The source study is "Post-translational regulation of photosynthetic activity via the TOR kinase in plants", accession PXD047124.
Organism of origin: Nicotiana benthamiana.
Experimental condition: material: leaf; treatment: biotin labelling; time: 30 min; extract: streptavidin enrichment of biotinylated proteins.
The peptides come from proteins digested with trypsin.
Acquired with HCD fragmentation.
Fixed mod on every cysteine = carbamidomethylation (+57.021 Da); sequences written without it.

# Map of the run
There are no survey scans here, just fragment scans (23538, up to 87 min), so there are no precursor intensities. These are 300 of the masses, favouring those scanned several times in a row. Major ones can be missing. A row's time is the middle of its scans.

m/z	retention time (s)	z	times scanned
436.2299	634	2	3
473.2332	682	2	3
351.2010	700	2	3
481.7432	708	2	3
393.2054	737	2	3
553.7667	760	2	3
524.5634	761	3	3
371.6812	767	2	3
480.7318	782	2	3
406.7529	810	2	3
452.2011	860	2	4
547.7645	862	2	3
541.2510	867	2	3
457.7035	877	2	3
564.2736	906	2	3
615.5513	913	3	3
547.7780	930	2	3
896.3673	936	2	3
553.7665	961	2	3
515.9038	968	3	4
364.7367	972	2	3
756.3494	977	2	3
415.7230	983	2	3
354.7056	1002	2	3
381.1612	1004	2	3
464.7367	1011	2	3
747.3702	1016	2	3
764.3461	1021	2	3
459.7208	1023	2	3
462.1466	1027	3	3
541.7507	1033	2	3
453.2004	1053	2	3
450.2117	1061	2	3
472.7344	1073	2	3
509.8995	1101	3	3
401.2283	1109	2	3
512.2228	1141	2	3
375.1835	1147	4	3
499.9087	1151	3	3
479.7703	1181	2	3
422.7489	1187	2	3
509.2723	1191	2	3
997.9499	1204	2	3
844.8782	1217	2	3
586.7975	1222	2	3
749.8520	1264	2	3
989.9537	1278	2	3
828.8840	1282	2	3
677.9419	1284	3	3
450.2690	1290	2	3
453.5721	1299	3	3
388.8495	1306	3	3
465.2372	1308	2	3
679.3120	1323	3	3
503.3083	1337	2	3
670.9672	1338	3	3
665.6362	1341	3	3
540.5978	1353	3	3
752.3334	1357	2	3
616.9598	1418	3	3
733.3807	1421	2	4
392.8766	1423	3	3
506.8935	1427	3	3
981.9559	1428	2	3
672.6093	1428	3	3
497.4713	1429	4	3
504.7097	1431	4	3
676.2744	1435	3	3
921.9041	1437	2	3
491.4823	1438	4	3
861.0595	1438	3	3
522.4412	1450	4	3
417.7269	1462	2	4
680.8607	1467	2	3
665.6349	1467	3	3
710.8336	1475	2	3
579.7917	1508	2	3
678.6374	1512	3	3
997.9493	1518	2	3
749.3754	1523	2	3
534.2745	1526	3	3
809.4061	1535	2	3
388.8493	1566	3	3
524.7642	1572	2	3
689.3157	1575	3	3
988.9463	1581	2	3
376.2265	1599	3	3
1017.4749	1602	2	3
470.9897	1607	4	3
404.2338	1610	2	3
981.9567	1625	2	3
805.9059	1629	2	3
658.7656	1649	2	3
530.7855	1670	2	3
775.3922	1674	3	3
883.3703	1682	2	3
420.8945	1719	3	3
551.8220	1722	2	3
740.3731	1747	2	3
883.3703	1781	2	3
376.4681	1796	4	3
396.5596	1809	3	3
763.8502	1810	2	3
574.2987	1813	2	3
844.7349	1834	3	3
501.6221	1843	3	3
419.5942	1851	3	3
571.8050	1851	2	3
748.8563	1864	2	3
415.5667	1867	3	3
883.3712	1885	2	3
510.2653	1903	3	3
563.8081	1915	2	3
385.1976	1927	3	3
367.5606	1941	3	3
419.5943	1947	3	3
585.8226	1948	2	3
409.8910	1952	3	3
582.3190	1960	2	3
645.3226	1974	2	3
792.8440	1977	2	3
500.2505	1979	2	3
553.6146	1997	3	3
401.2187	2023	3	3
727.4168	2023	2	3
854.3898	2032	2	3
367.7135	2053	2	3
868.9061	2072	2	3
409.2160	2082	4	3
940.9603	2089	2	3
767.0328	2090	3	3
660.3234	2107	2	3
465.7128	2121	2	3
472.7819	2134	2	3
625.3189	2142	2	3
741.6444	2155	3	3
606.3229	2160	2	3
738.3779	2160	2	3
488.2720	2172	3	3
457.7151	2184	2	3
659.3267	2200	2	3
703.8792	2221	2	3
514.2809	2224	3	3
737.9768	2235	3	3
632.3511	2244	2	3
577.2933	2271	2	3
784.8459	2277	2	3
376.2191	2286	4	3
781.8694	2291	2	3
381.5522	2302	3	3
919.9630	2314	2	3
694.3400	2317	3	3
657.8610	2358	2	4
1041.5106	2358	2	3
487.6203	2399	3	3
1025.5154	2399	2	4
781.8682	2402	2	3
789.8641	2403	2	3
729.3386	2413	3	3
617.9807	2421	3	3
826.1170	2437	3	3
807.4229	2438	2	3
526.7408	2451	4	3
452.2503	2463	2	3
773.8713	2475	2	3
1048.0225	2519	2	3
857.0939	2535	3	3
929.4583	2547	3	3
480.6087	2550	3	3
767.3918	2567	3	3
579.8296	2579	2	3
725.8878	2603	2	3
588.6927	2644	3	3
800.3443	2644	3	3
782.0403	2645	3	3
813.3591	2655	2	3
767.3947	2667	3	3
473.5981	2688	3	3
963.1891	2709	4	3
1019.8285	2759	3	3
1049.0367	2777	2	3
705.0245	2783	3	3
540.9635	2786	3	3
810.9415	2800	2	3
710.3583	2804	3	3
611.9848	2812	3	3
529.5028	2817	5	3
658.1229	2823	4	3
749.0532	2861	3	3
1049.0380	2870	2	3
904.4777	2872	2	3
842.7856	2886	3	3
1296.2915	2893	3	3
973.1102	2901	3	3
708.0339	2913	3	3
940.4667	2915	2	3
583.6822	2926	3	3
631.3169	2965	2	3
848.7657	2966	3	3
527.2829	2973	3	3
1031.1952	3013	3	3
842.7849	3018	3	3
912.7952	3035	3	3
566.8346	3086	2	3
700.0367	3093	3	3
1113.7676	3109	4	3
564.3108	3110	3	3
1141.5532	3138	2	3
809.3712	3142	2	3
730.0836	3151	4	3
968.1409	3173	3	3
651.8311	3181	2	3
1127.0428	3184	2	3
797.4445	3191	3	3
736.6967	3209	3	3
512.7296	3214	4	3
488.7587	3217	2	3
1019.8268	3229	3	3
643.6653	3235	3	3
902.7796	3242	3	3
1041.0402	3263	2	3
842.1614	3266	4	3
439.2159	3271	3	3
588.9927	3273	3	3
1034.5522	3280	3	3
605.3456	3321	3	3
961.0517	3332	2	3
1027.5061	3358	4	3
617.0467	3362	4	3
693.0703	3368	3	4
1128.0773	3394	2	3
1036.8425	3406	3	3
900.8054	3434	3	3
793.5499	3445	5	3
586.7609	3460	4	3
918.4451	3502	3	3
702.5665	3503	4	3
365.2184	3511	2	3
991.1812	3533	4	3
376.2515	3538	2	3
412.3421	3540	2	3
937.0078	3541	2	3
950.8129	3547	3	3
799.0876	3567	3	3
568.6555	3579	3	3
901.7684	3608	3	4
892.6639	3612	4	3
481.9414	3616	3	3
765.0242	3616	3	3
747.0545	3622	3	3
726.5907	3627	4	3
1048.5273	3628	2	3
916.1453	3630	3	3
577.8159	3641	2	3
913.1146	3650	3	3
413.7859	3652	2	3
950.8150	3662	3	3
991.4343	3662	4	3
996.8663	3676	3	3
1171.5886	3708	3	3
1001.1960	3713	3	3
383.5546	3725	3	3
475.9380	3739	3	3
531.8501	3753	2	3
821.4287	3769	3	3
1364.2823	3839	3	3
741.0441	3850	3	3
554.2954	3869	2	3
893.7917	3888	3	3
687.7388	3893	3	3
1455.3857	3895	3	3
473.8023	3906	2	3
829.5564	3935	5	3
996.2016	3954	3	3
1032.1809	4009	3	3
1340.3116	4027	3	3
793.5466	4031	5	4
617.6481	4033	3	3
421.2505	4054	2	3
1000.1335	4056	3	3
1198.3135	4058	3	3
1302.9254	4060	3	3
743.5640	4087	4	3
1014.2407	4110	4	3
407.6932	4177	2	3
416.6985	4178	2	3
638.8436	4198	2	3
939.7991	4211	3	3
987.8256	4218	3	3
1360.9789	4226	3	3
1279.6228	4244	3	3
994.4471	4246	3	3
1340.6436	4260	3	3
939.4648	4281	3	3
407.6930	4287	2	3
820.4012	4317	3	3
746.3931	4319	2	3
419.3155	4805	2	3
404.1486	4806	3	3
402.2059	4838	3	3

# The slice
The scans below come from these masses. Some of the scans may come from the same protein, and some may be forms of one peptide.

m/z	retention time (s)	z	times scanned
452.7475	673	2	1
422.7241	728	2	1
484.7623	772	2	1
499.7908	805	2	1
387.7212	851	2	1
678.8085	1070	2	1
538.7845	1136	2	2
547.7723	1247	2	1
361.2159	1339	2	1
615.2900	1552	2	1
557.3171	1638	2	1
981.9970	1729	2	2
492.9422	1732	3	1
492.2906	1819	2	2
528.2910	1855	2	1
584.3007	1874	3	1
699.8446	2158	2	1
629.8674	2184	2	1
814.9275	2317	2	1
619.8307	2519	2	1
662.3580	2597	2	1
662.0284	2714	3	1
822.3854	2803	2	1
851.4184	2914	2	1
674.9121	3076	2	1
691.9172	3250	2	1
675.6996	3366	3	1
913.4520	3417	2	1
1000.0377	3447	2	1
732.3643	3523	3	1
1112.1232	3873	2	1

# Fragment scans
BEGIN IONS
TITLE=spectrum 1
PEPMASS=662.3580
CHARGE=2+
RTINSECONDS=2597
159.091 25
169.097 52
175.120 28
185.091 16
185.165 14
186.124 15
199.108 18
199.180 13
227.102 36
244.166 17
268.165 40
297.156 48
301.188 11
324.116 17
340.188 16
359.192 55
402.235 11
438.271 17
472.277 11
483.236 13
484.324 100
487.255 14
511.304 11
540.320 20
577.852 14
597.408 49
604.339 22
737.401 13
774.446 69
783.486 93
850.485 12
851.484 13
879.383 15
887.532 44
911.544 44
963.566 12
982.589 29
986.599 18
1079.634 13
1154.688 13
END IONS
Call: EDPAQWIPVLR - secure
Protein: 26S proteasome non-ATPase regulatory subunit 12 homolog A-like (LOC104230021, A0A1U7WUS5, Nicotiana sylvestris)
Peak identities: 484.324 = y4 | 783.486 = y6 | 597.408 = y5 | 297.156 = internal-PAQ | 911.544 = y7 | 982.589 = y8 | 175.120 = y1 | 159.091 = immonium W | 540.320 = y9(2+) | 324.116 = b3-18 | 1079.634 = y9 | 483.236 = internal-PAQW

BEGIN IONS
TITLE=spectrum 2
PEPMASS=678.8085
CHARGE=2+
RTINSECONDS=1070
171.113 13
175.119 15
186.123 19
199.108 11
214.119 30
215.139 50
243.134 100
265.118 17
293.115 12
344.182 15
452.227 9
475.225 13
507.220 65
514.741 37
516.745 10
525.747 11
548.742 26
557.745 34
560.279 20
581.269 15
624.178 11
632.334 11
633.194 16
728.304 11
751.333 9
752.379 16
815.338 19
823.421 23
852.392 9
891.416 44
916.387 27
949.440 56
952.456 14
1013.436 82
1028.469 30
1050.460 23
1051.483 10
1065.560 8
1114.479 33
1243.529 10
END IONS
Call: IETPTSM(ox)EYNR - secure
Protein: 2-oxoglutarate dehydrogenase, mitochondrial (LOC104213194, A0A1U7V7J1, Nicotiana sylvestris)
Peak identities: 243.134 = b2 | 1013.436 = y8 | 507.220 = y8(2+) | 949.440 = y8-64 | 215.139 = a2 | 557.745 = y9(2+) | 1114.479 = y9 | 916.387 = y7 | 548.742 = y9-18(2+) | 1050.460 = b9-18 | 815.338 = y6 | 265.118 = internal-EY-28 | 344.182 = b3 | 581.269 = y4 | 175.119 = y1 | 171.113 = internal-TP-28 | 475.225 = y8-64(2+) | 293.115 = internal-EY | 728.304 = y5 | 525.747 = y9-64(2+) | 199.108 = internal-TP | 1243.529 = y10 | 452.227 = y3 | 751.333 = y6-64 | 852.392 = y7-64

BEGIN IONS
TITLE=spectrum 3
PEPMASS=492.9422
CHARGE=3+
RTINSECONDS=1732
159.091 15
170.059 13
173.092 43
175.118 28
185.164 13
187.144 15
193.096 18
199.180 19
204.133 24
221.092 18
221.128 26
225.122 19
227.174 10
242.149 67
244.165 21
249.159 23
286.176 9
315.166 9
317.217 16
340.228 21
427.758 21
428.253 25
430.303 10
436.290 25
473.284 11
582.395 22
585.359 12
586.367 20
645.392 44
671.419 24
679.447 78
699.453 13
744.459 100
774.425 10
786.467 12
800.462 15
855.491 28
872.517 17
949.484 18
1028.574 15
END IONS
Call: TALYGYEPPIKPK - secure
Protein: Cellulose synthase (LOC104245471, A0A1U7YBQ4, Nicotiana sylvestris)
Peak identities: 679.447 = y6 | 173.092 = b2 | 436.290 = internal-PPIK | 582.395 = y5 | 340.228 = y6(2+) | 244.165 = y2 | 1028.574 = y9 | 286.176 = b3

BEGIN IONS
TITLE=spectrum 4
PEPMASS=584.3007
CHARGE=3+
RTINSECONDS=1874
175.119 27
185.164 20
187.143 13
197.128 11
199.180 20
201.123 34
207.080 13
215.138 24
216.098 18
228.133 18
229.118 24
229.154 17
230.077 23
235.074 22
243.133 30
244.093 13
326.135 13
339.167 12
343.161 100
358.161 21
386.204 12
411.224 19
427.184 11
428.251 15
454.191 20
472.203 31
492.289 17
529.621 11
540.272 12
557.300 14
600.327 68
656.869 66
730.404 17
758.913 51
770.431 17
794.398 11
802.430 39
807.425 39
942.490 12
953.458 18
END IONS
Call: M(ox)SGFLSENRPVQTLR - secure
Protein: 2-oxoglutarate dehydrogenase, mitochondrial (LOC104213194, A0A1U7V7J1, Nicotiana sylvestris)
Peak identities: 600.327 = y10(2+) | 656.869 = y11(2+) | 758.913 = y13(2+) | 802.430 = y14(2+) | 175.119 = y1 | 235.074 = b2 | 730.404 = y12(2+) | 492.289 = y8(2+) | 207.080 = a2

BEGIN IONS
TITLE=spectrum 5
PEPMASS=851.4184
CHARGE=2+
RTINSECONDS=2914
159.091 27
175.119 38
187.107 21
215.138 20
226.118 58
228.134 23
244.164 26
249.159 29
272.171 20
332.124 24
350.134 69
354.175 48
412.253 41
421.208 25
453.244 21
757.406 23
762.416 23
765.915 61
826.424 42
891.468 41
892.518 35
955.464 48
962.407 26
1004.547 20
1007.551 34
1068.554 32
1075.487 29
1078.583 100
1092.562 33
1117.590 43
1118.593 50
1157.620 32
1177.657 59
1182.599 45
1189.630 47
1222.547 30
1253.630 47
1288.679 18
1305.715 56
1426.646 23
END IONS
Call: FSDVANLEFLM(ox)FPR - secure
Protein: glycine--tRNA ligase (LOC104240647, A0A1U7XSA6, Nicotiana sylvestris)
Peak identities: 350.134 = b3 | 1118.593 = y9-64 | 955.464 = y7 | 1189.630 = y10-64 | 1253.630 = y10 | 1182.599 = y9 | 826.424 = y6 | 891.468 = y7-64 | 175.119 = y1 | 1068.554 = y8 | 332.124 = b3-18 | 272.171 = y2 | 1004.547 = y8-64
Apparently also in the isolation window: ATPQQVADYTLNLLR, charge 2, m/z 851.96; its peaks: 892.518 = y7 | 1007.551 = y8 | 1078.583 = y9 | 1177.657 = y10 | 1305.715 = y11

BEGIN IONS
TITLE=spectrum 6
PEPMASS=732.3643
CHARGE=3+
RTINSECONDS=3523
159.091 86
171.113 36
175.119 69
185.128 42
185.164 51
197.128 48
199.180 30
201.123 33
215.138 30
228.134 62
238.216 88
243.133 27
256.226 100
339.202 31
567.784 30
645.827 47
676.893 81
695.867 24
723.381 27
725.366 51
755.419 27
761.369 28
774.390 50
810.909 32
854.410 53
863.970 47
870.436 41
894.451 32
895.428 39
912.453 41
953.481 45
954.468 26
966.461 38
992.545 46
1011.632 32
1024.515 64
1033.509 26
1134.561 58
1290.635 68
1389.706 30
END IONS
Call: IAEAADLMQEVAVETFGAMAK - probable
Protein: 26S proteasome non-ATPase regulatory subunit 12 homolog A-like (LOC104230021, A0A1U7WUS5, Nicotiana sylvestris)
Peak identities: 1024.515 = y10 | 854.410 = y8 | 725.366 = y7 | 953.481 = y9 | 185.128 = b2 | 201.123 = y2-17

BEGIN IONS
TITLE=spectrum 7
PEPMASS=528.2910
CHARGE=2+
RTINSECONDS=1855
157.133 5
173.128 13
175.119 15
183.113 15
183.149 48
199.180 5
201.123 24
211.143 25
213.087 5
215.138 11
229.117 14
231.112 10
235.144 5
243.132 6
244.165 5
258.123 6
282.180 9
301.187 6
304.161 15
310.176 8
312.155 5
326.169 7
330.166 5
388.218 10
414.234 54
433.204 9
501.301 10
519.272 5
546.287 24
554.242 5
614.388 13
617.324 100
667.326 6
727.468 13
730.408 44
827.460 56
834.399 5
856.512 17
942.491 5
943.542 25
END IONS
Call: LDPLALEER - secure
Protein: a variant or close relative of 2-oxoglutarate dehydrogenase, mitochondrial (LOC104213194, A0A1U7V7J1, Nicotiana sylvestris)
Peak identities: 617.324 = y5 | 827.460 = y7 | 414.234 = y7(2+) | 183.149 = internal-PL-28 | 730.408 = y6 | 211.143 = internal-PL | 201.123 = a2 | 546.287 = y4 | 175.119 = y1 | 304.161 = y2 | 229.117 = b2 | 215.138 = internal-LE-28 | 282.180 = internal-PLA | 433.204 = y3 | 326.169 = b3 | 243.132 = internal-LE | 942.491 = y8 | 213.087 = internal-DP
Apparently also in the isolation window: LSELLLSGPK, charge 2, m/z 528.82; its peaks: 244.165 = y2 | 301.187 = y3 | 330.166 = b3 | 388.218 = y4 | 501.301 = y5 | 614.388 = y6 | 727.468 = y7 | 856.512 = y8 | 943.542 = y9

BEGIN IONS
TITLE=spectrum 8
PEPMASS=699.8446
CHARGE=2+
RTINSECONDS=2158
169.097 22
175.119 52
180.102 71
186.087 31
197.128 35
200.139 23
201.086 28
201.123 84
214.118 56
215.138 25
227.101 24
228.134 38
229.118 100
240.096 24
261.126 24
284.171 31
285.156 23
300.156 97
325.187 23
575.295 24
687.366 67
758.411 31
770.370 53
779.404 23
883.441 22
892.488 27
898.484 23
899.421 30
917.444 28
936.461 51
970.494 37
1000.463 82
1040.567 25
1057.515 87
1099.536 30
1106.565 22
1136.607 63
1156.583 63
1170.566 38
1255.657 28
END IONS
Call: VEAVTELESM(ox)FK - probable
Protein: Probable methyltransferase PMT26 (LOC104221745, A0A1U7VTF5, Nicotiana sylvestris)
Peak identities: 229.118 = b2 | 300.156 = b3 | 201.123 = a2 | 1000.463 = y8 | 770.370 = y6 | 936.461 = y8-64 | 1170.566 = y10 | 1099.536 = y9 | 899.421 = y7 | 1106.565 = y10-64

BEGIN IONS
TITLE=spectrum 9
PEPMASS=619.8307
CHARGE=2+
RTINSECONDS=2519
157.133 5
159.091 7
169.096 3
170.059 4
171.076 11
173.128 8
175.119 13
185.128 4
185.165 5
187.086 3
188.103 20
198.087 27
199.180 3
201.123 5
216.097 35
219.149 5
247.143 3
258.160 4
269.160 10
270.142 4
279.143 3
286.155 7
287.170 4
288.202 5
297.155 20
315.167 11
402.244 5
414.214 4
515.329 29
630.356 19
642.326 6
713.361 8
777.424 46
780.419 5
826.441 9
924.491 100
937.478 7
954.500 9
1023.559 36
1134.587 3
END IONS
Call: NTVFFDINLR - secure
Protein: Cellulose synthase (LOC104245471, A0A1U7YBQ4, Nicotiana sylvestris)
Peak identities: 924.491 = y7 | 777.424 = y6 | 1023.559 = y8 | 216.097 = b2 | 515.329 = y4 | 198.087 = b2-18 | 297.155 = b3-18 | 188.103 = a2 | 630.356 = y5 | 175.119 = y1 | 315.167 = b3 | 173.128 = internal-TV-28 | 201.123 = internal-TV | 402.244 = y3 | 219.149 = internal-VF-28 | 288.202 = y2 | 287.170 = a3 | 247.143 = internal-VF

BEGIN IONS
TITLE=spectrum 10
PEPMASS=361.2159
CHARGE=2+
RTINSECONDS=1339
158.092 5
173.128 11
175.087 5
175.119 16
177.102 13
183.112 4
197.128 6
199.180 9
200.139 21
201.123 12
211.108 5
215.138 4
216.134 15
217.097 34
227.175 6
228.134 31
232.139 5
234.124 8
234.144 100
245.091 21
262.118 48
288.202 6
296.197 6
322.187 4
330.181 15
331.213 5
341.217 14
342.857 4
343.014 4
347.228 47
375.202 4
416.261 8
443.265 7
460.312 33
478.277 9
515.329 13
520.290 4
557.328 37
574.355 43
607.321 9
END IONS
Call: FGGISLK - uncertain; alternatively FGGILSK - outside chance
The peaks leave doubt about the order of one residue pair.
Protein: Uncharacterized protein (LOC107811467, A0A1S4BSP2, Nicotiana tabacum), if the peptide is right
Peak identities for the leading candidate: 262.118 = b3 | 347.228 = y3 | 574.355 = y6 | 557.328 = y6-17 | 460.312 = y4 | 228.134 = internal-GGI | 177.102 = a2 | 234.124 = a3 | 375.202 = b4

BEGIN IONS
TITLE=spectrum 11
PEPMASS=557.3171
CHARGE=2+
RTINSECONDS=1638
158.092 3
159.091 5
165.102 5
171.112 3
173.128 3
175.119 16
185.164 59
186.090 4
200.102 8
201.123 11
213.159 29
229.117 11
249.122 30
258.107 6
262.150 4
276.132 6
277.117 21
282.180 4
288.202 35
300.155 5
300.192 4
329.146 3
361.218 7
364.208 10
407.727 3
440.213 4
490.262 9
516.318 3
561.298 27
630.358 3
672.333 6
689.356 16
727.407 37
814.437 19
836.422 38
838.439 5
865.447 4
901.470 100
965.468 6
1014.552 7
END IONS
Call: VLSSPNLDIR - secure
Protein: Coatomer subunit beta (LOC107792487, A0A1S4A0V0, Nicotiana tabacum)
Peak identities: 901.470 = y8 | 185.164 = a2 | 727.407 = y6 | 288.202 = y2 | 213.159 = b2 | 814.437 = y7 | 175.119 = y1 | 201.123 = internal-LS | 229.117 = internal-LD | 364.208 = y6(2+) | 1014.552 = y9 | 300.192 = b3 | 440.213 = internal-PNLD | 282.180 = b3-18 | 158.092 = y1-17 | 630.358 = y5 | 173.128 = internal-LS-28 | 516.318 = y4 | 407.727 = y7(2+)
Apparently also in the isolation window: FEFQAEVSR, charge 2, m/z 556.77; its peaks: 262.150 = y2 | 277.117 = b2 | 361.218 = y3 | 490.262 = y4 | 561.298 = y5 | 689.356 = y6 | 836.422 = y7 | 965.468 = y8

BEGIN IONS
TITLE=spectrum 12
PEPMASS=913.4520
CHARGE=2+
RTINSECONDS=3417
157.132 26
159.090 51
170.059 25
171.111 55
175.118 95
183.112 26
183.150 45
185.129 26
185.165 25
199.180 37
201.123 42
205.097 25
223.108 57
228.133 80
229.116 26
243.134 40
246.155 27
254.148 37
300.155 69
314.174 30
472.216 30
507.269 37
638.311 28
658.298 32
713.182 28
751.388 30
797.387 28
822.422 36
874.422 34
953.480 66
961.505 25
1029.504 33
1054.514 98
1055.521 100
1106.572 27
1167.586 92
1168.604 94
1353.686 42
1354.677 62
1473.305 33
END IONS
Call: LNDQWLTMALMGGFAR isolated at M+2 - secure
Protein: ATP synthase epsilon chain, chloroplastic (atpE, Q3C1J6, Nicotiana sylvestris)
Peak identities: 1055.521 = y10+i | 1054.514 = y10 | 175.118 = y1 | 1168.604 = b10-18 | 1167.586 = y11 | 228.133 = b2 | 953.480 = y9 | 159.090 = immonium W | 1353.686 = y12 | 507.269 = y5 | 822.422 = y8 | 751.388 = y7 | 638.311 = y6 | 246.155 = y2 | 185.129 = internal-AL | 157.132 = internal-AL-28 | 205.097 = internal-GF

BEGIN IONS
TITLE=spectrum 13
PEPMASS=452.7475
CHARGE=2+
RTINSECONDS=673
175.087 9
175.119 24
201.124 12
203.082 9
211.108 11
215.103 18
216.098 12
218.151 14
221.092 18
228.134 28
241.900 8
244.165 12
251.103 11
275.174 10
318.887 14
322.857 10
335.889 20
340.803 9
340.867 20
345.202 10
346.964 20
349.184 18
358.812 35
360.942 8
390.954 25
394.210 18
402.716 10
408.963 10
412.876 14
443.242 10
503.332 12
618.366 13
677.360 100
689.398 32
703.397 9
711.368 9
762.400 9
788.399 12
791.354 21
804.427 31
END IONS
Call: VDADTVKR isolated at M+1 - probable
Protein: mitochondrial processing peptidase (LOC104225670, A0A1U7WB01, Nicotiana sylvestris)
Peak identities: 689.398 = y6 | 804.427 = y7 | 175.119 = y1 | 215.103 = b2 | 618.366 = y5 | 503.332 = y4 | 345.202 = y6(2+) | 402.716 = y7(2+) | 443.242 = precursor-18(2+) | 711.368 = b7-18

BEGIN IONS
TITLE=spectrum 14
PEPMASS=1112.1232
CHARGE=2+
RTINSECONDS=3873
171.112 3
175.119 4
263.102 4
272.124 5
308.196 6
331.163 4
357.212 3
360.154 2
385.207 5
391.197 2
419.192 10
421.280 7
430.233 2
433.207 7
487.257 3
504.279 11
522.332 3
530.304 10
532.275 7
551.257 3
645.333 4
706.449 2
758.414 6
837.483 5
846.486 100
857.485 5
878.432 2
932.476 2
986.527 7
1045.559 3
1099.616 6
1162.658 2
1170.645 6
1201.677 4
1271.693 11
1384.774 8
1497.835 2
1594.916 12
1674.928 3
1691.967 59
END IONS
Call: FDVGLPPILTALEVLDNQIR - favoured
Peak identities: 846.486 = y15(2+) | 1691.967 = y15 | 1594.916 = y14 | 1271.693 = y11 | 504.279 = a5 | 530.304 = y4 | 419.192 = b4 | 1384.774 = y12 | 986.527 = y8 | 421.280 = internal-LPPI | 532.275 = b5 | 308.196 = internal-LPP | 1170.645 = y10 | 758.414 = y6 | 1099.616 = y9 | 385.207 = internal-DVGL | 857.485 = y7 | 272.124 = internal-DVG | 837.483 = y15-18(2+) | 175.119 = y1 | 263.102 = b2 | 645.333 = y5 | 522.332 = internal-PPILT | 1674.928 = y15-17 | 171.112 = internal-GL | 391.197 = a4

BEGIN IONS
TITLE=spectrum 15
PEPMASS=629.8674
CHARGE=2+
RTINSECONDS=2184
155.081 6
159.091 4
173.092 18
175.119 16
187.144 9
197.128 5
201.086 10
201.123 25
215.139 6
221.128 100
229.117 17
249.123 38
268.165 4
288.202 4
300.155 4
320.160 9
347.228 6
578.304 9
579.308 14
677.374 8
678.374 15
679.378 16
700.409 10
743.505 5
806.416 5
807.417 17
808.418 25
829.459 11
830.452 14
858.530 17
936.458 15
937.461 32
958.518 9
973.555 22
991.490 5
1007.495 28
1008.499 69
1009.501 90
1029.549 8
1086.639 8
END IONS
Call: ATLDN(deam)GLLLTVK - probable
Protein: Probable LRR receptor-like serine/threonine-protein kinase At4g20940 isoform X1 (LOC104247322, A0A1U7YQU7, Nicotiana sylvestris)
Peak identities: 973.555 = y9 | 173.092 = b2 | 858.530 = y8 | 1086.639 = y10 | 347.228 = y3 | 155.081 = b2-18 | 743.505 = y7 | 268.165 = b3-18

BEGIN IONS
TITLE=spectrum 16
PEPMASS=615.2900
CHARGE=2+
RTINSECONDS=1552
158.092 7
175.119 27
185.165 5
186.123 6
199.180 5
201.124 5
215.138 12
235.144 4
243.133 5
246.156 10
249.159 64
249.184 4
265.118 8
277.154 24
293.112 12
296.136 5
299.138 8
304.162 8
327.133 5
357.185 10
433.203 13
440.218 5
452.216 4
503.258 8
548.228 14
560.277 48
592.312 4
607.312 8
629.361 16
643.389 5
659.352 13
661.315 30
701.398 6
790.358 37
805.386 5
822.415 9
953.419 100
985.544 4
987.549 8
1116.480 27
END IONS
Call: IYYELDEER - secure
Protein: 2-oxoglutarate dehydrogenase, mitochondrial (LOC104213194, A0A1U7V7J1, Nicotiana sylvestris)
Peak identities: 953.419 = y7 | 249.159 = a2 | 790.358 = y6 | 661.315 = y5 | 1116.480 = y8 | 175.119 = y1 | 277.154 = b2 | 548.228 = y4 | 433.203 = y3 | 215.138 = internal-EL-28 | 293.112 = internal-YE | 304.162 = y2 | 265.118 = internal-YE-28 | 299.138 = internal-YY-28 | 158.092 = y1-17 | 440.218 = b3 | 327.133 = internal-YY | 243.133 = internal-EL

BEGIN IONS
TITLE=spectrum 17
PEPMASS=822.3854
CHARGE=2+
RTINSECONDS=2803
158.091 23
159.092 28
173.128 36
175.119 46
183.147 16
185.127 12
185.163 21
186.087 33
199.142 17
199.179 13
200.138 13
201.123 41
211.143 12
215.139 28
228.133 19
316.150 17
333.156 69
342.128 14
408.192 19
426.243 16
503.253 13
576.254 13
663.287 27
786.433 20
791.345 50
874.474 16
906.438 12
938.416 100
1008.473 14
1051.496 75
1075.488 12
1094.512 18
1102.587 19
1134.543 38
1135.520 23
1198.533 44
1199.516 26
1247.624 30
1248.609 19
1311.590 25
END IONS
Call: NAFLM(ox)LFQCAQER - secure
Protein: Coatomer subunit beta (LOC107792487, A0A1S4A0V0, Nicotiana tabacum)
Peak identities: 938.416 = y7 | 1051.496 = y8 | 333.156 = b3 | 791.345 = y6 | 175.119 = y1 | 1198.533 = y9 | 186.087 = b2 | 1247.624 = y10-64 | 663.287 = y5 | 158.091 = a2 | 408.192 = internal-FLM(ox) | 503.253 = y4 | 576.254 = b5-17

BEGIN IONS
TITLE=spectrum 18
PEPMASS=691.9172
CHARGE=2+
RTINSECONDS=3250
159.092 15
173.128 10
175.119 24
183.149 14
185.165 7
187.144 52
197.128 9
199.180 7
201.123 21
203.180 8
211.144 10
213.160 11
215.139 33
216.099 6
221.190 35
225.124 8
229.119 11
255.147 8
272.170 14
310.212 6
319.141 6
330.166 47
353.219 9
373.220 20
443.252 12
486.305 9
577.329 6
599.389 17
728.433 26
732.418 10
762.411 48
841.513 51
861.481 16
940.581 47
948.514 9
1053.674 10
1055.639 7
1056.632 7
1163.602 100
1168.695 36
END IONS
Call: TLDIVLELITPR - secure
Protein: Coatomer subunit beta (LOC107792487, A0A1S4A0V0, Nicotiana tabacum)
Peak identities: 187.144 = a2 | 841.513 = y7 | 940.581 = y8 | 330.166 = b3 | 1168.695 = y10 | 215.139 = b2 | 728.433 = y6 | 175.119 = y1 | 201.123 = internal-LD-28 | 373.220 = y3 | 599.389 = y5 | 272.170 = y2 | 443.252 = b4 | 229.119 = internal-LD | 213.160 = internal-IV | 1053.674 = y9 | 197.128 = b2-18 | 486.305 = y4 | 255.147 = y2-17 | 185.165 = internal-IV-28

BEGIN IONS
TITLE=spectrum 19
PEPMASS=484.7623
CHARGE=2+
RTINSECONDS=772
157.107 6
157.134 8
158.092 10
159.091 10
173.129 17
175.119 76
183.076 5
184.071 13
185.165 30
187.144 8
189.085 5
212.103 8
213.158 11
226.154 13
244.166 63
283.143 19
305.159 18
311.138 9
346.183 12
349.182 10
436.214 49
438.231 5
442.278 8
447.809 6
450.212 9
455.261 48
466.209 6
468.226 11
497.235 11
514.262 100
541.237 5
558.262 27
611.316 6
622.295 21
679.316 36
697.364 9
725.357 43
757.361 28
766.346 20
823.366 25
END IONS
Call: RLEDPNPK - probable
Protein: a variant or close relative of mitochondrial processing peptidase (LOC104225670, A0A1U7WB01, Nicotiana sylvestris)
Peak identities: 514.262 = b4 | 244.166 = y2 | 455.261 = y4 | 725.357 = b6 | 226.154 = y2-18 | 497.235 = b4-17 | 697.364 = a6 | 611.316 = b5 | 438.231 = y4-17

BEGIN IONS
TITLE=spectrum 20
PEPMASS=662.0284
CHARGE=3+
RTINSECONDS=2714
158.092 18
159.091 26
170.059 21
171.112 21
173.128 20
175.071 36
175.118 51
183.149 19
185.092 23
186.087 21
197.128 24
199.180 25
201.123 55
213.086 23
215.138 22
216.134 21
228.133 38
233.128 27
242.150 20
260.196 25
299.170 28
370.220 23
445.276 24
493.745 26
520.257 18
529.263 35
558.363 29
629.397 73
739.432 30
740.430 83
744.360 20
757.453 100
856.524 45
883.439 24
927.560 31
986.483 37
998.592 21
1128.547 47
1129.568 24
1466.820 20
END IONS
Call: SSGASKPEIEAAVQALNALK - secure
Protein: glycine--tRNA ligase (LOC104240647, A0A1U7XSA6, Nicotiana sylvestris)
Peak identities: 757.453 = y7 | 740.430 = y7-17 | 629.397 = y6 | 1128.547 = b12 | 856.524 = y8 | 228.133 = internal-VQ | 986.483 = b10 | 175.071 = b2 | 529.263 = b11(2+) | 927.560 = y9 | 558.363 = y5 | 299.170 = internal-AVQ | 493.745 = b10(2+) | 260.196 = y2 | 445.276 = y4 | 171.112 = internal-AV | 998.592 = y10 | 216.134 = internal-SK | 186.087 = internal-NA | 242.150 = internal-AAV | 744.360 = b8 | 1466.820 = y14 | 520.257 = b11-18(2+) | 158.092 = internal-NA-28

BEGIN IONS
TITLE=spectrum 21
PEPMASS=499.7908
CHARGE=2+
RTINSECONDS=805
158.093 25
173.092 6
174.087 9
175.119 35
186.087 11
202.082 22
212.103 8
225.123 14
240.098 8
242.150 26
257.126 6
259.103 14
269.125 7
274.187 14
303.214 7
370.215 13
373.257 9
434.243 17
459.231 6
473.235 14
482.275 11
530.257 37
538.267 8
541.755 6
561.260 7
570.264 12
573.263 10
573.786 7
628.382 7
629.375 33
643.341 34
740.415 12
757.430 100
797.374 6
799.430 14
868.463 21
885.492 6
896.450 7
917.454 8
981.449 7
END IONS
Call: LQQQQVVR - secure
Protein: Beta-carotene isomerase D27, chloroplastic (LOC104232701, A0A1U7X096, Nicotiana sylvestris)
Peak identities: 757.430 = y6 | 175.119 = y1 | 629.375 = y5 | 242.150 = b2 | 158.093 = y1-17 | 868.463 = y7-17 | 225.123 = b2-17 | 274.187 = y2 | 370.215 = b3 | 740.415 = y6-17 | 373.257 = y3 | 257.126 = internal-QQ | 885.492 = y7

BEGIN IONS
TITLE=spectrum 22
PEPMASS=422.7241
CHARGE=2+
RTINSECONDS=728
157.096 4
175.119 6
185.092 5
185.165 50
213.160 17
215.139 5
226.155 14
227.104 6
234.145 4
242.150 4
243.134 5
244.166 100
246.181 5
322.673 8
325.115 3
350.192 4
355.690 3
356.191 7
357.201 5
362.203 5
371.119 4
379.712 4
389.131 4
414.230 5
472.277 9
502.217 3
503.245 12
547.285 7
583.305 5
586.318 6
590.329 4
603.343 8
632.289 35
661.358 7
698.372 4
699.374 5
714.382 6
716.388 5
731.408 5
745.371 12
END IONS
Call: VLESGDPK - secure
Protein: 2-alkenal reductase (NADP(+)-dependent) (DBR, Q9SLN8, Nicotiana tabacum)
Peak identities: 244.166 = y2 | 185.165 = a2 | 632.289 = y6 | 213.160 = b2 | 226.155 = y2-18 | 745.371 = y7 | 503.245 = y5 | 243.134 = internal-LE | 215.139 = internal-LE-28 | 389.131 = internal-ESGD

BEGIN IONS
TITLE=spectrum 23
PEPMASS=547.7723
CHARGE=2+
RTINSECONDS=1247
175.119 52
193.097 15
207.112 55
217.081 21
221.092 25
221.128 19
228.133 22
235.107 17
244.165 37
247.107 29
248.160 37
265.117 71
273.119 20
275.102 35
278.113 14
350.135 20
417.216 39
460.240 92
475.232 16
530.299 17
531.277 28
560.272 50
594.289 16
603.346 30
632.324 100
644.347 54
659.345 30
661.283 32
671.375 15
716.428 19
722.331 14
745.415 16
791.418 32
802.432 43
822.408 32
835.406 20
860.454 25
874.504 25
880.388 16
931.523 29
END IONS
Call: EYGITAPDTK - secure
Protein: glycine--tRNA ligase (LOC104240647, A0A1U7XSA6, Nicotiana sylvestris)
Peak identities: 632.324 = y6 | 460.240 = y4 | 265.117 = a2 | 802.432 = y8 | 248.160 = y2 | 275.102 = b2-18 | 531.277 = y5 | 350.135 = b3 | 745.415 = y7

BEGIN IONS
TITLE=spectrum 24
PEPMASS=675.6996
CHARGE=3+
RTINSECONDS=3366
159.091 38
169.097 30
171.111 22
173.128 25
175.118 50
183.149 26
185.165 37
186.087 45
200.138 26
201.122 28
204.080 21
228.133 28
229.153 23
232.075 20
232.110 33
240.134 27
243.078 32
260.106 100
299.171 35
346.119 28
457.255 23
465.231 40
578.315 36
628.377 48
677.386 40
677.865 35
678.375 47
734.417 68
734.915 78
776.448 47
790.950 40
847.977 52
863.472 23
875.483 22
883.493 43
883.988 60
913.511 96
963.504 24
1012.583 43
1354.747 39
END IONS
Call: VCANLLNDLVHVVIGSSSK - secure
Protein: 14 kDa proline-rich protein DC2.15-like (LOC104247326, A0A1U7YI39, Nicotiana sylvestris)
Peak identities: 260.106 = b2 | 913.511 = y9 | 734.915 = y14(2+)+i | 734.417 = y14(2+) | 883.988 = y17(2+)+i | 847.977 = y16(2+) | 776.448 = y8 | 186.087 = internal-AN | 1012.583 = y10 | 883.493 = y17(2+) | 465.231 = y5 | 790.950 = y15(2+) | 677.386 = y7 | 1354.747 = y13 | 578.315 = y6 | 677.865 = y13(2+) | 299.171 = internal-ANL | 232.110 = a2 | 228.133 = internal-NL | 346.119 = internal-CAN | 200.138 = internal-NL-28 | 963.504 = y18(2+) | 457.255 = y9(2+) | 171.111 = internal-IG | 204.080 = internal-CA-28 | 232.075 = internal-CA

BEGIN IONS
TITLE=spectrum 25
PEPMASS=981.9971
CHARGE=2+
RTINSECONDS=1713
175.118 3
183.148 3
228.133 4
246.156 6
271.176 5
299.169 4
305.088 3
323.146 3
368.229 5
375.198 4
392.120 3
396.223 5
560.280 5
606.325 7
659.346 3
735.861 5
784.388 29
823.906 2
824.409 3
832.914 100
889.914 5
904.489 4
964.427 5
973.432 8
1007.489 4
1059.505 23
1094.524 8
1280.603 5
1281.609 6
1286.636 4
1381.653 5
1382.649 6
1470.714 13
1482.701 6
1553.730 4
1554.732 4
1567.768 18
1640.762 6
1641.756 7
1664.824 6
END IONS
Call: IGGAPPPSGGLPGTLNSDEAR - probable
Protein: 16 kDa subunit of oxygen evolving system of photosystem II (LOC104238927, A0A1U7XQ53, Nicotiana sylvestris)
Peak identities: 832.914 = y17(2+) | 784.388 = y16(2+) | 1059.505 = y10 | 1567.768 = y16 | 1470.714 = y15 | 1664.824 = y17 | 246.156 = y2 | 396.223 = b5 | 735.861 = y15(2+) | 368.229 = a5 | 271.176 = a4 | 904.489 = b11 | 1286.636 = y13 | 228.133 = b3 | 375.198 = y3 | 299.169 = b4 | 659.346 = b8-18 | 175.118 = y1 | 824.409 = y17-18(2+)+i | 823.906 = y17-18(2+)

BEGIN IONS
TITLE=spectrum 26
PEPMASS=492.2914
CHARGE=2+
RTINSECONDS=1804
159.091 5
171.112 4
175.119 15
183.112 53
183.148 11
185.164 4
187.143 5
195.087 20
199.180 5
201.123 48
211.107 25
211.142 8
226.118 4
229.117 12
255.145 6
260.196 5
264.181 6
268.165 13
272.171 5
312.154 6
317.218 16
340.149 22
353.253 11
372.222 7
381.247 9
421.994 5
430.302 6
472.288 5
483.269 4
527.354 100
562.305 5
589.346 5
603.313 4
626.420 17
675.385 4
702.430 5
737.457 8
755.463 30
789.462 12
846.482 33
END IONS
Call: EVEVPLGLK - secure
Protein: Glucosamine inositolphosphorylceramide transferase 1 (LOC104235131, A0A1U7X8D1, Nicotiana sylvestris)
Peak identities: 527.354 = y5 | 201.123 = a2 | 755.463 = y7 | 211.107 = b2-18 | 340.149 = b3-18 | 626.420 = y6 | 317.218 = y3 | 268.165 = internal-PLG | 229.117 = b2 | 183.148 = internal-PL-28 | 381.247 = internal-PLGL | 737.457 = y7-18 | 211.142 = internal-PL | 264.181 = y5(2+) | 430.302 = y4 | 260.196 = y2 | 171.112 = internal-LG
Apparently also in the isolation window: HGSLGFLPR, charge 2, m/z 492.28; its peaks: 175.119 = y1 | 195.087 = b2 | 272.171 = y2 | 589.346 = y5 | 702.430 = y6 | 789.462 = y7 | 846.482 = y8

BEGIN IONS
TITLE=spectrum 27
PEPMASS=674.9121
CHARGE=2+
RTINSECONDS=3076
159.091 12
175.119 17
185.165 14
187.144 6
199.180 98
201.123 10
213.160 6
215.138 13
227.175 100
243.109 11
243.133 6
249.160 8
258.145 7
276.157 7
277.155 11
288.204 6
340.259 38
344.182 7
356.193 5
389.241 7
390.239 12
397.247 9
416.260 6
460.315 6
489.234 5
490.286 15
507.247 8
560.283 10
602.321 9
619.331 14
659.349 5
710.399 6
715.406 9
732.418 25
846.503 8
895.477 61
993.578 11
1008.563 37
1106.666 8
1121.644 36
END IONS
Call: LLLLYLETIEK isolated at M+1 - secure
Protein: a variant or close relative of Coatomer subunit beta (LOC107792487, A0A1S4A0V0, Nicotiana tabacum)
Peak identities: 227.175 = b2 | 199.180 = a2 | 895.477 = y7 | 340.259 = b3 | 1008.563 = y8 | 1121.644 = y9 | 732.418 = y6 | 490.286 = y4 | 619.331 = y5 | 215.138 = internal-TI | 390.239 = internal-LLY | 277.155 = internal-LY | 249.160 = internal-LY-28 | 507.247 = internal-YLET | 258.145 = y2-18 | 276.157 = y2 | 389.241 = y3 | 344.182 = internal-LET | 187.144 = internal-TI-28 | 243.133 = internal-LE

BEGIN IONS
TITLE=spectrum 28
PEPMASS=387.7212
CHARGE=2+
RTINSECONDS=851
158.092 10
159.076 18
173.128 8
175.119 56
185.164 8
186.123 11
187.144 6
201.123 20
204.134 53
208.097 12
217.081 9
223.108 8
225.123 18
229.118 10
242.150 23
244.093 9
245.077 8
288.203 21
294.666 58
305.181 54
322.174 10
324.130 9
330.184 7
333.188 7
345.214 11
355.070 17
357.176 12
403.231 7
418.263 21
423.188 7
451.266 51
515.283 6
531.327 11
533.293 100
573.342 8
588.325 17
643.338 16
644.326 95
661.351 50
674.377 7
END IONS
Call: LQDLTGK - favoured; alternatively LQDITGK - outside chance
Leucine and isoleucine cannot be told apart here.
Protein: 16 kDa subunit of oxygen evolving system of photosystem II (LOC104238927, A0A1U7XQ53, Nicotiana sylvestris)
Peak identities for the leading candidate: 533.293 = y5 | 644.326 = y6-17 | 305.181 = y3 | 204.134 = y2 | 661.351 = y6 | 242.150 = b2 | 418.263 = y4 | 201.123 = y4-17(2+) | 225.123 = b2-17 | 159.076 = internal-TG | 643.338 = y6-18 | 357.176 = b3 | 186.123 = y2-18 | 229.118 = internal-DL | 322.174 = y6-18(2+) | 244.093 = internal-QD | 515.283 = y5-18

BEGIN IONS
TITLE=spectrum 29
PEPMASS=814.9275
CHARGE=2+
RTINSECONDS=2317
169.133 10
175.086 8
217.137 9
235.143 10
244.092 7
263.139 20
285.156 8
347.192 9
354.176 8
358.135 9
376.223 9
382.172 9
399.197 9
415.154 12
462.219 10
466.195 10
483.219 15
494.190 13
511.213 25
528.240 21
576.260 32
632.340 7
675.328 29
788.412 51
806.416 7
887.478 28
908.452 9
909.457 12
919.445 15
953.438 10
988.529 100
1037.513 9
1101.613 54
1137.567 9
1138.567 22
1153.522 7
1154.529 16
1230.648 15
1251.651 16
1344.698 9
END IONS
Call: IGNNEITVLVNDAEK - secure
Protein: ATP synthase epsilon chain, chloroplastic (atpE, Q3C1J6, Nicotiana sylvestris)
Peak identities: 988.529 = y9 | 1101.613 = y10 | 788.412 = y7 | 576.260 = y5 | 675.328 = y6 | 887.478 = y8 | 511.213 = b5-17 | 528.240 = b5 | 1230.648 = y11 | 415.154 = internal-GNNE | 462.219 = y4 | 347.192 = y3 | 358.135 = internal-NNE | 382.172 = b4-17 | 1344.698 = y12 | 399.197 = b4 | 285.156 = b3 | 244.092 = internal-NE | 806.416 = precursor-17(2+)

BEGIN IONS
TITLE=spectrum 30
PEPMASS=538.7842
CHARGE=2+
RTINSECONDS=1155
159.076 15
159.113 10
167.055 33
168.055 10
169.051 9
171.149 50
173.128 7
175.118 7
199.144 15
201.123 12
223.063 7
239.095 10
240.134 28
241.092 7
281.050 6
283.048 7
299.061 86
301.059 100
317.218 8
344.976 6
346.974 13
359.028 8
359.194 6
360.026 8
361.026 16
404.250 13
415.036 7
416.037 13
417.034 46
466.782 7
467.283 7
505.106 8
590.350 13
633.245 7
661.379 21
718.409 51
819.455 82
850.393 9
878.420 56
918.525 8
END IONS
Call: VVGCGCVVVK - probable
Protein: 40S ribosomal protein S12 (LOC104215307, A0A1U7VLZ9, Nicotiana sylvestris)
Peak identities: 878.420 = y8 | 171.149 = a2 | 661.379 = y6 | 199.144 = b2 | 633.245 = b6
Apparently also in the isolation window: ASVTGASVSGLK, charge 2, m/z 538.80; its peaks: 159.076 = b2 | 317.218 = y3 | 359.194 = b4 | 404.250 = y4 | 590.350 = y6 | 718.409 = y8 | 819.455 = y9 | 918.525 = y10

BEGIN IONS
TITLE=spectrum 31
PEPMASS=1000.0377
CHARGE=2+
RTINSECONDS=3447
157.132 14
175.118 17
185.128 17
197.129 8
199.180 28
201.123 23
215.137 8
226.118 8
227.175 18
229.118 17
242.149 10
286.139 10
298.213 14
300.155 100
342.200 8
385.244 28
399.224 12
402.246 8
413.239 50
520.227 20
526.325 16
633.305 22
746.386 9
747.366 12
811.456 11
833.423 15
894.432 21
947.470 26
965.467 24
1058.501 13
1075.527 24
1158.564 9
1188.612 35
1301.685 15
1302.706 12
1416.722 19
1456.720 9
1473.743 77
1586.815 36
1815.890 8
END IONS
Call: AIDILGDILQNSLLEEDK - secure
Protein: mitochondrial processing peptidase (LOC104225670, A0A1U7WB01, Nicotiana sylvestris)
Peak identities: 300.155 = b3 | 1473.743 = y13 | 413.239 = b4 | 1586.815 = y14 | 1188.612 = y10 | 385.244 = a4 | 199.180 = internal-IL-28 | 947.470 = y8 | 1075.527 = y9 | 201.123 = internal-SL | 633.305 = y5 | 520.227 = y4 | 1416.722 = y12 | 227.175 = internal-IL | 185.128 = b2 | 229.118 = internal-ID | 526.325 = b5 | 1301.685 = y11 | 833.423 = y7 | 157.132 = a2 | 1058.501 = y9-17 | 399.224 = internal-DILG | 811.456 = b8 | 242.149 = internal-LQ | 286.139 = internal-LGD | 746.386 = y6 | 1456.720 = y13-17 | 342.200 = internal-IDI

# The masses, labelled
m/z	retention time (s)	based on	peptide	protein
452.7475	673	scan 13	VDADTVKR isolated at M+1	mitochondrial processing peptidase (A0A1U7WB01)
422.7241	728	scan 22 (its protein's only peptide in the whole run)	VLESGDPK	DBR (rests on one peptide)
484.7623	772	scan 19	RLEDPNPK	a variant or close relative of mitochondrial processing peptidase (A0A1U7WB01)
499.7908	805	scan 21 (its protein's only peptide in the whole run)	LQQQQVVR	Beta-carotene isomerase D27, chloroplastic (A0A1U7X096) (rests on one peptide)
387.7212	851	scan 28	LQDLTGK (I or L uncertain)	16 kDa subunit of oxygen evolving system of photosystem II (A0A1U7XQ53)
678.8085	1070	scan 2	IETPTSM(ox)EYNR	2-oxoglutarate dehydrogenase, mitochondrial (A0A1U7V7J1)
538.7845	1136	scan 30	VVGCGCVVVK	40S ribosomal protein S12 (A0A1U7VLZ9)
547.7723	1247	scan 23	EYGITAPDTK	glycine--tRNA ligase (A0A1U7XSA6)
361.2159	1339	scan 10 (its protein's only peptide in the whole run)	FGGISLK (uncertain)	Uncharacterized protein (A0A1S4BSP2), if the peptide is right (rests on one peptide)
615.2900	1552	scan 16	IYYELDEER	2-oxoglutarate dehydrogenase, mitochondrial (A0A1U7V7J1)
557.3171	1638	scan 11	VLSSPNLDIR	Coatomer subunit beta (A0A1S4A0V0)
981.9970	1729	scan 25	IGGAPPPSGGLPGTLNSDEAR	16 kDa subunit of oxygen evolving system of photosystem II (A0A1U7XQ53)
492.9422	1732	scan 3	TALYGYEPPIKPK	Cellulose synthase (A0A1U7YBQ4)
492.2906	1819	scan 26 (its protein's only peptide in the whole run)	EVEVPLGLK	Glucosamine inositolphosphorylceramide transferase 1 (A0A1U7X8D1) (rests on one peptide)
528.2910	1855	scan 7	LDPLALEER	a variant or close relative of 2-oxoglutarate dehydrogenase, mitochondrial (A0A1U7V7J1)
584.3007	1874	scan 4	M(ox)SGFLSENRPVQTLR	2-oxoglutarate dehydrogenase, mitochondrial (A0A1U7V7J1)
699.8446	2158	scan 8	VEAVTELESM(ox)FK	Probable methyltransferase PMT26 (A0A1U7VTF5)
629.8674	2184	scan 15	ATLDN(deam)GLLLTVK	Probable LRR receptor-like serine/threonine-protein kinase At4g20940 isoform X1 (A0A1U7YQU7)
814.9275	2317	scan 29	IGNNEITVLVNDAEK	atpE
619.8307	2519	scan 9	NTVFFDINLR	Cellulose synthase (A0A1U7YBQ4)
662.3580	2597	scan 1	EDPAQWIPVLR	26S proteasome non-ATPase regulatory subunit 12 homolog A-like (A0A1U7WUS5)
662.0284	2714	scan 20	SSGASKPEIEAAVQALNALK	glycine--tRNA ligase (A0A1U7XSA6)
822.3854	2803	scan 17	NAFLM(ox)LFQCAQER	Coatomer subunit beta (A0A1S4A0V0)
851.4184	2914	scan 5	FSDVANLEFLM(ox)FPR	glycine--tRNA ligase (A0A1U7XSA6)
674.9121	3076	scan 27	LLLLYLETIEK isolated at M+1	a variant or close relative of Coatomer subunit beta (A0A1S4A0V0)
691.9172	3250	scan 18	TLDIVLELITPR	Coatomer subunit beta (A0A1S4A0V0)
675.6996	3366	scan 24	VCANLLNDLVHVVIGSSSK	14 kDa proline-rich protein DC2.15-like (A0A1U7YI39)
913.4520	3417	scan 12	LNDQWLTMALMGGFAR isolated at M+2	atpE
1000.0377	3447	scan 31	AIDILGDILQNSLLEEDK	mitochondrial processing peptidase (A0A1U7WB01)
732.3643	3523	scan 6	IAEAADLMQEVAVETFGAMAK	26S proteasome non-ATPase regulatory subunit 12 homolog A-like (A0A1U7WUS5)
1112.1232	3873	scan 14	FDVGLPPILTALEVLDNQIR (uncertain)	-

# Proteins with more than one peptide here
- Scans 1 and 6: 2 peptides of 26S proteasome non-ATPase regulatory subunit 12 homolog A-like (LOC104230021, A0A1U7WUS5, Nicotiana sylvestris). These scans cover residues 126-146 and 248-258 of its 442 residues.
- Scans 2, 4, 7 and 16: 4 peptides of 2-oxoglutarate dehydrogenase, mitochondrial (LOC104213194, A0A1U7V7J1, Nicotiana sylvestris) or of its close relatives.
- Scans 3 and 9: 2 peptides of Cellulose synthase (LOC104245471, A0A1U7YBQ4, Nicotiana sylvestris). These scans cover residues 615-624 and 644-656 of its 1087 residues.
- Scans 5, 20 and 23: 3 peptides of glycine--tRNA ligase (LOC104240647, A0A1U7XSA6, Nicotiana sylvestris). These scans cover residues 71-90, 256-265 and 361-374 of its 728 residues.
- Scans 11, 17, 18 and 27: 4 peptides of Coatomer subunit beta (LOC107792487, A0A1S4A0V0, Nicotiana tabacum) or of its close relatives.
- Scans 12 and 29: 2 peptides of ATP synthase epsilon chain, chloroplastic (atpE, Q3C1J6, Nicotiana sylvestris). These scans cover residues 53-83 of its 133 residues.
- Scans 13, 19 and 31: 3 peptides of mitochondrial processing peptidase (LOC104225670, A0A1U7WB01, Nicotiana sylvestris) or of its close relatives.
- Scans 25 and 28: 2 peptides of 16 kDa subunit of oxygen evolving system of photosystem II (LOC104238927, A0A1U7XQ53, Nicotiana sylvestris). These scans cover residues 87-107 and 183-189 of its 228 residues.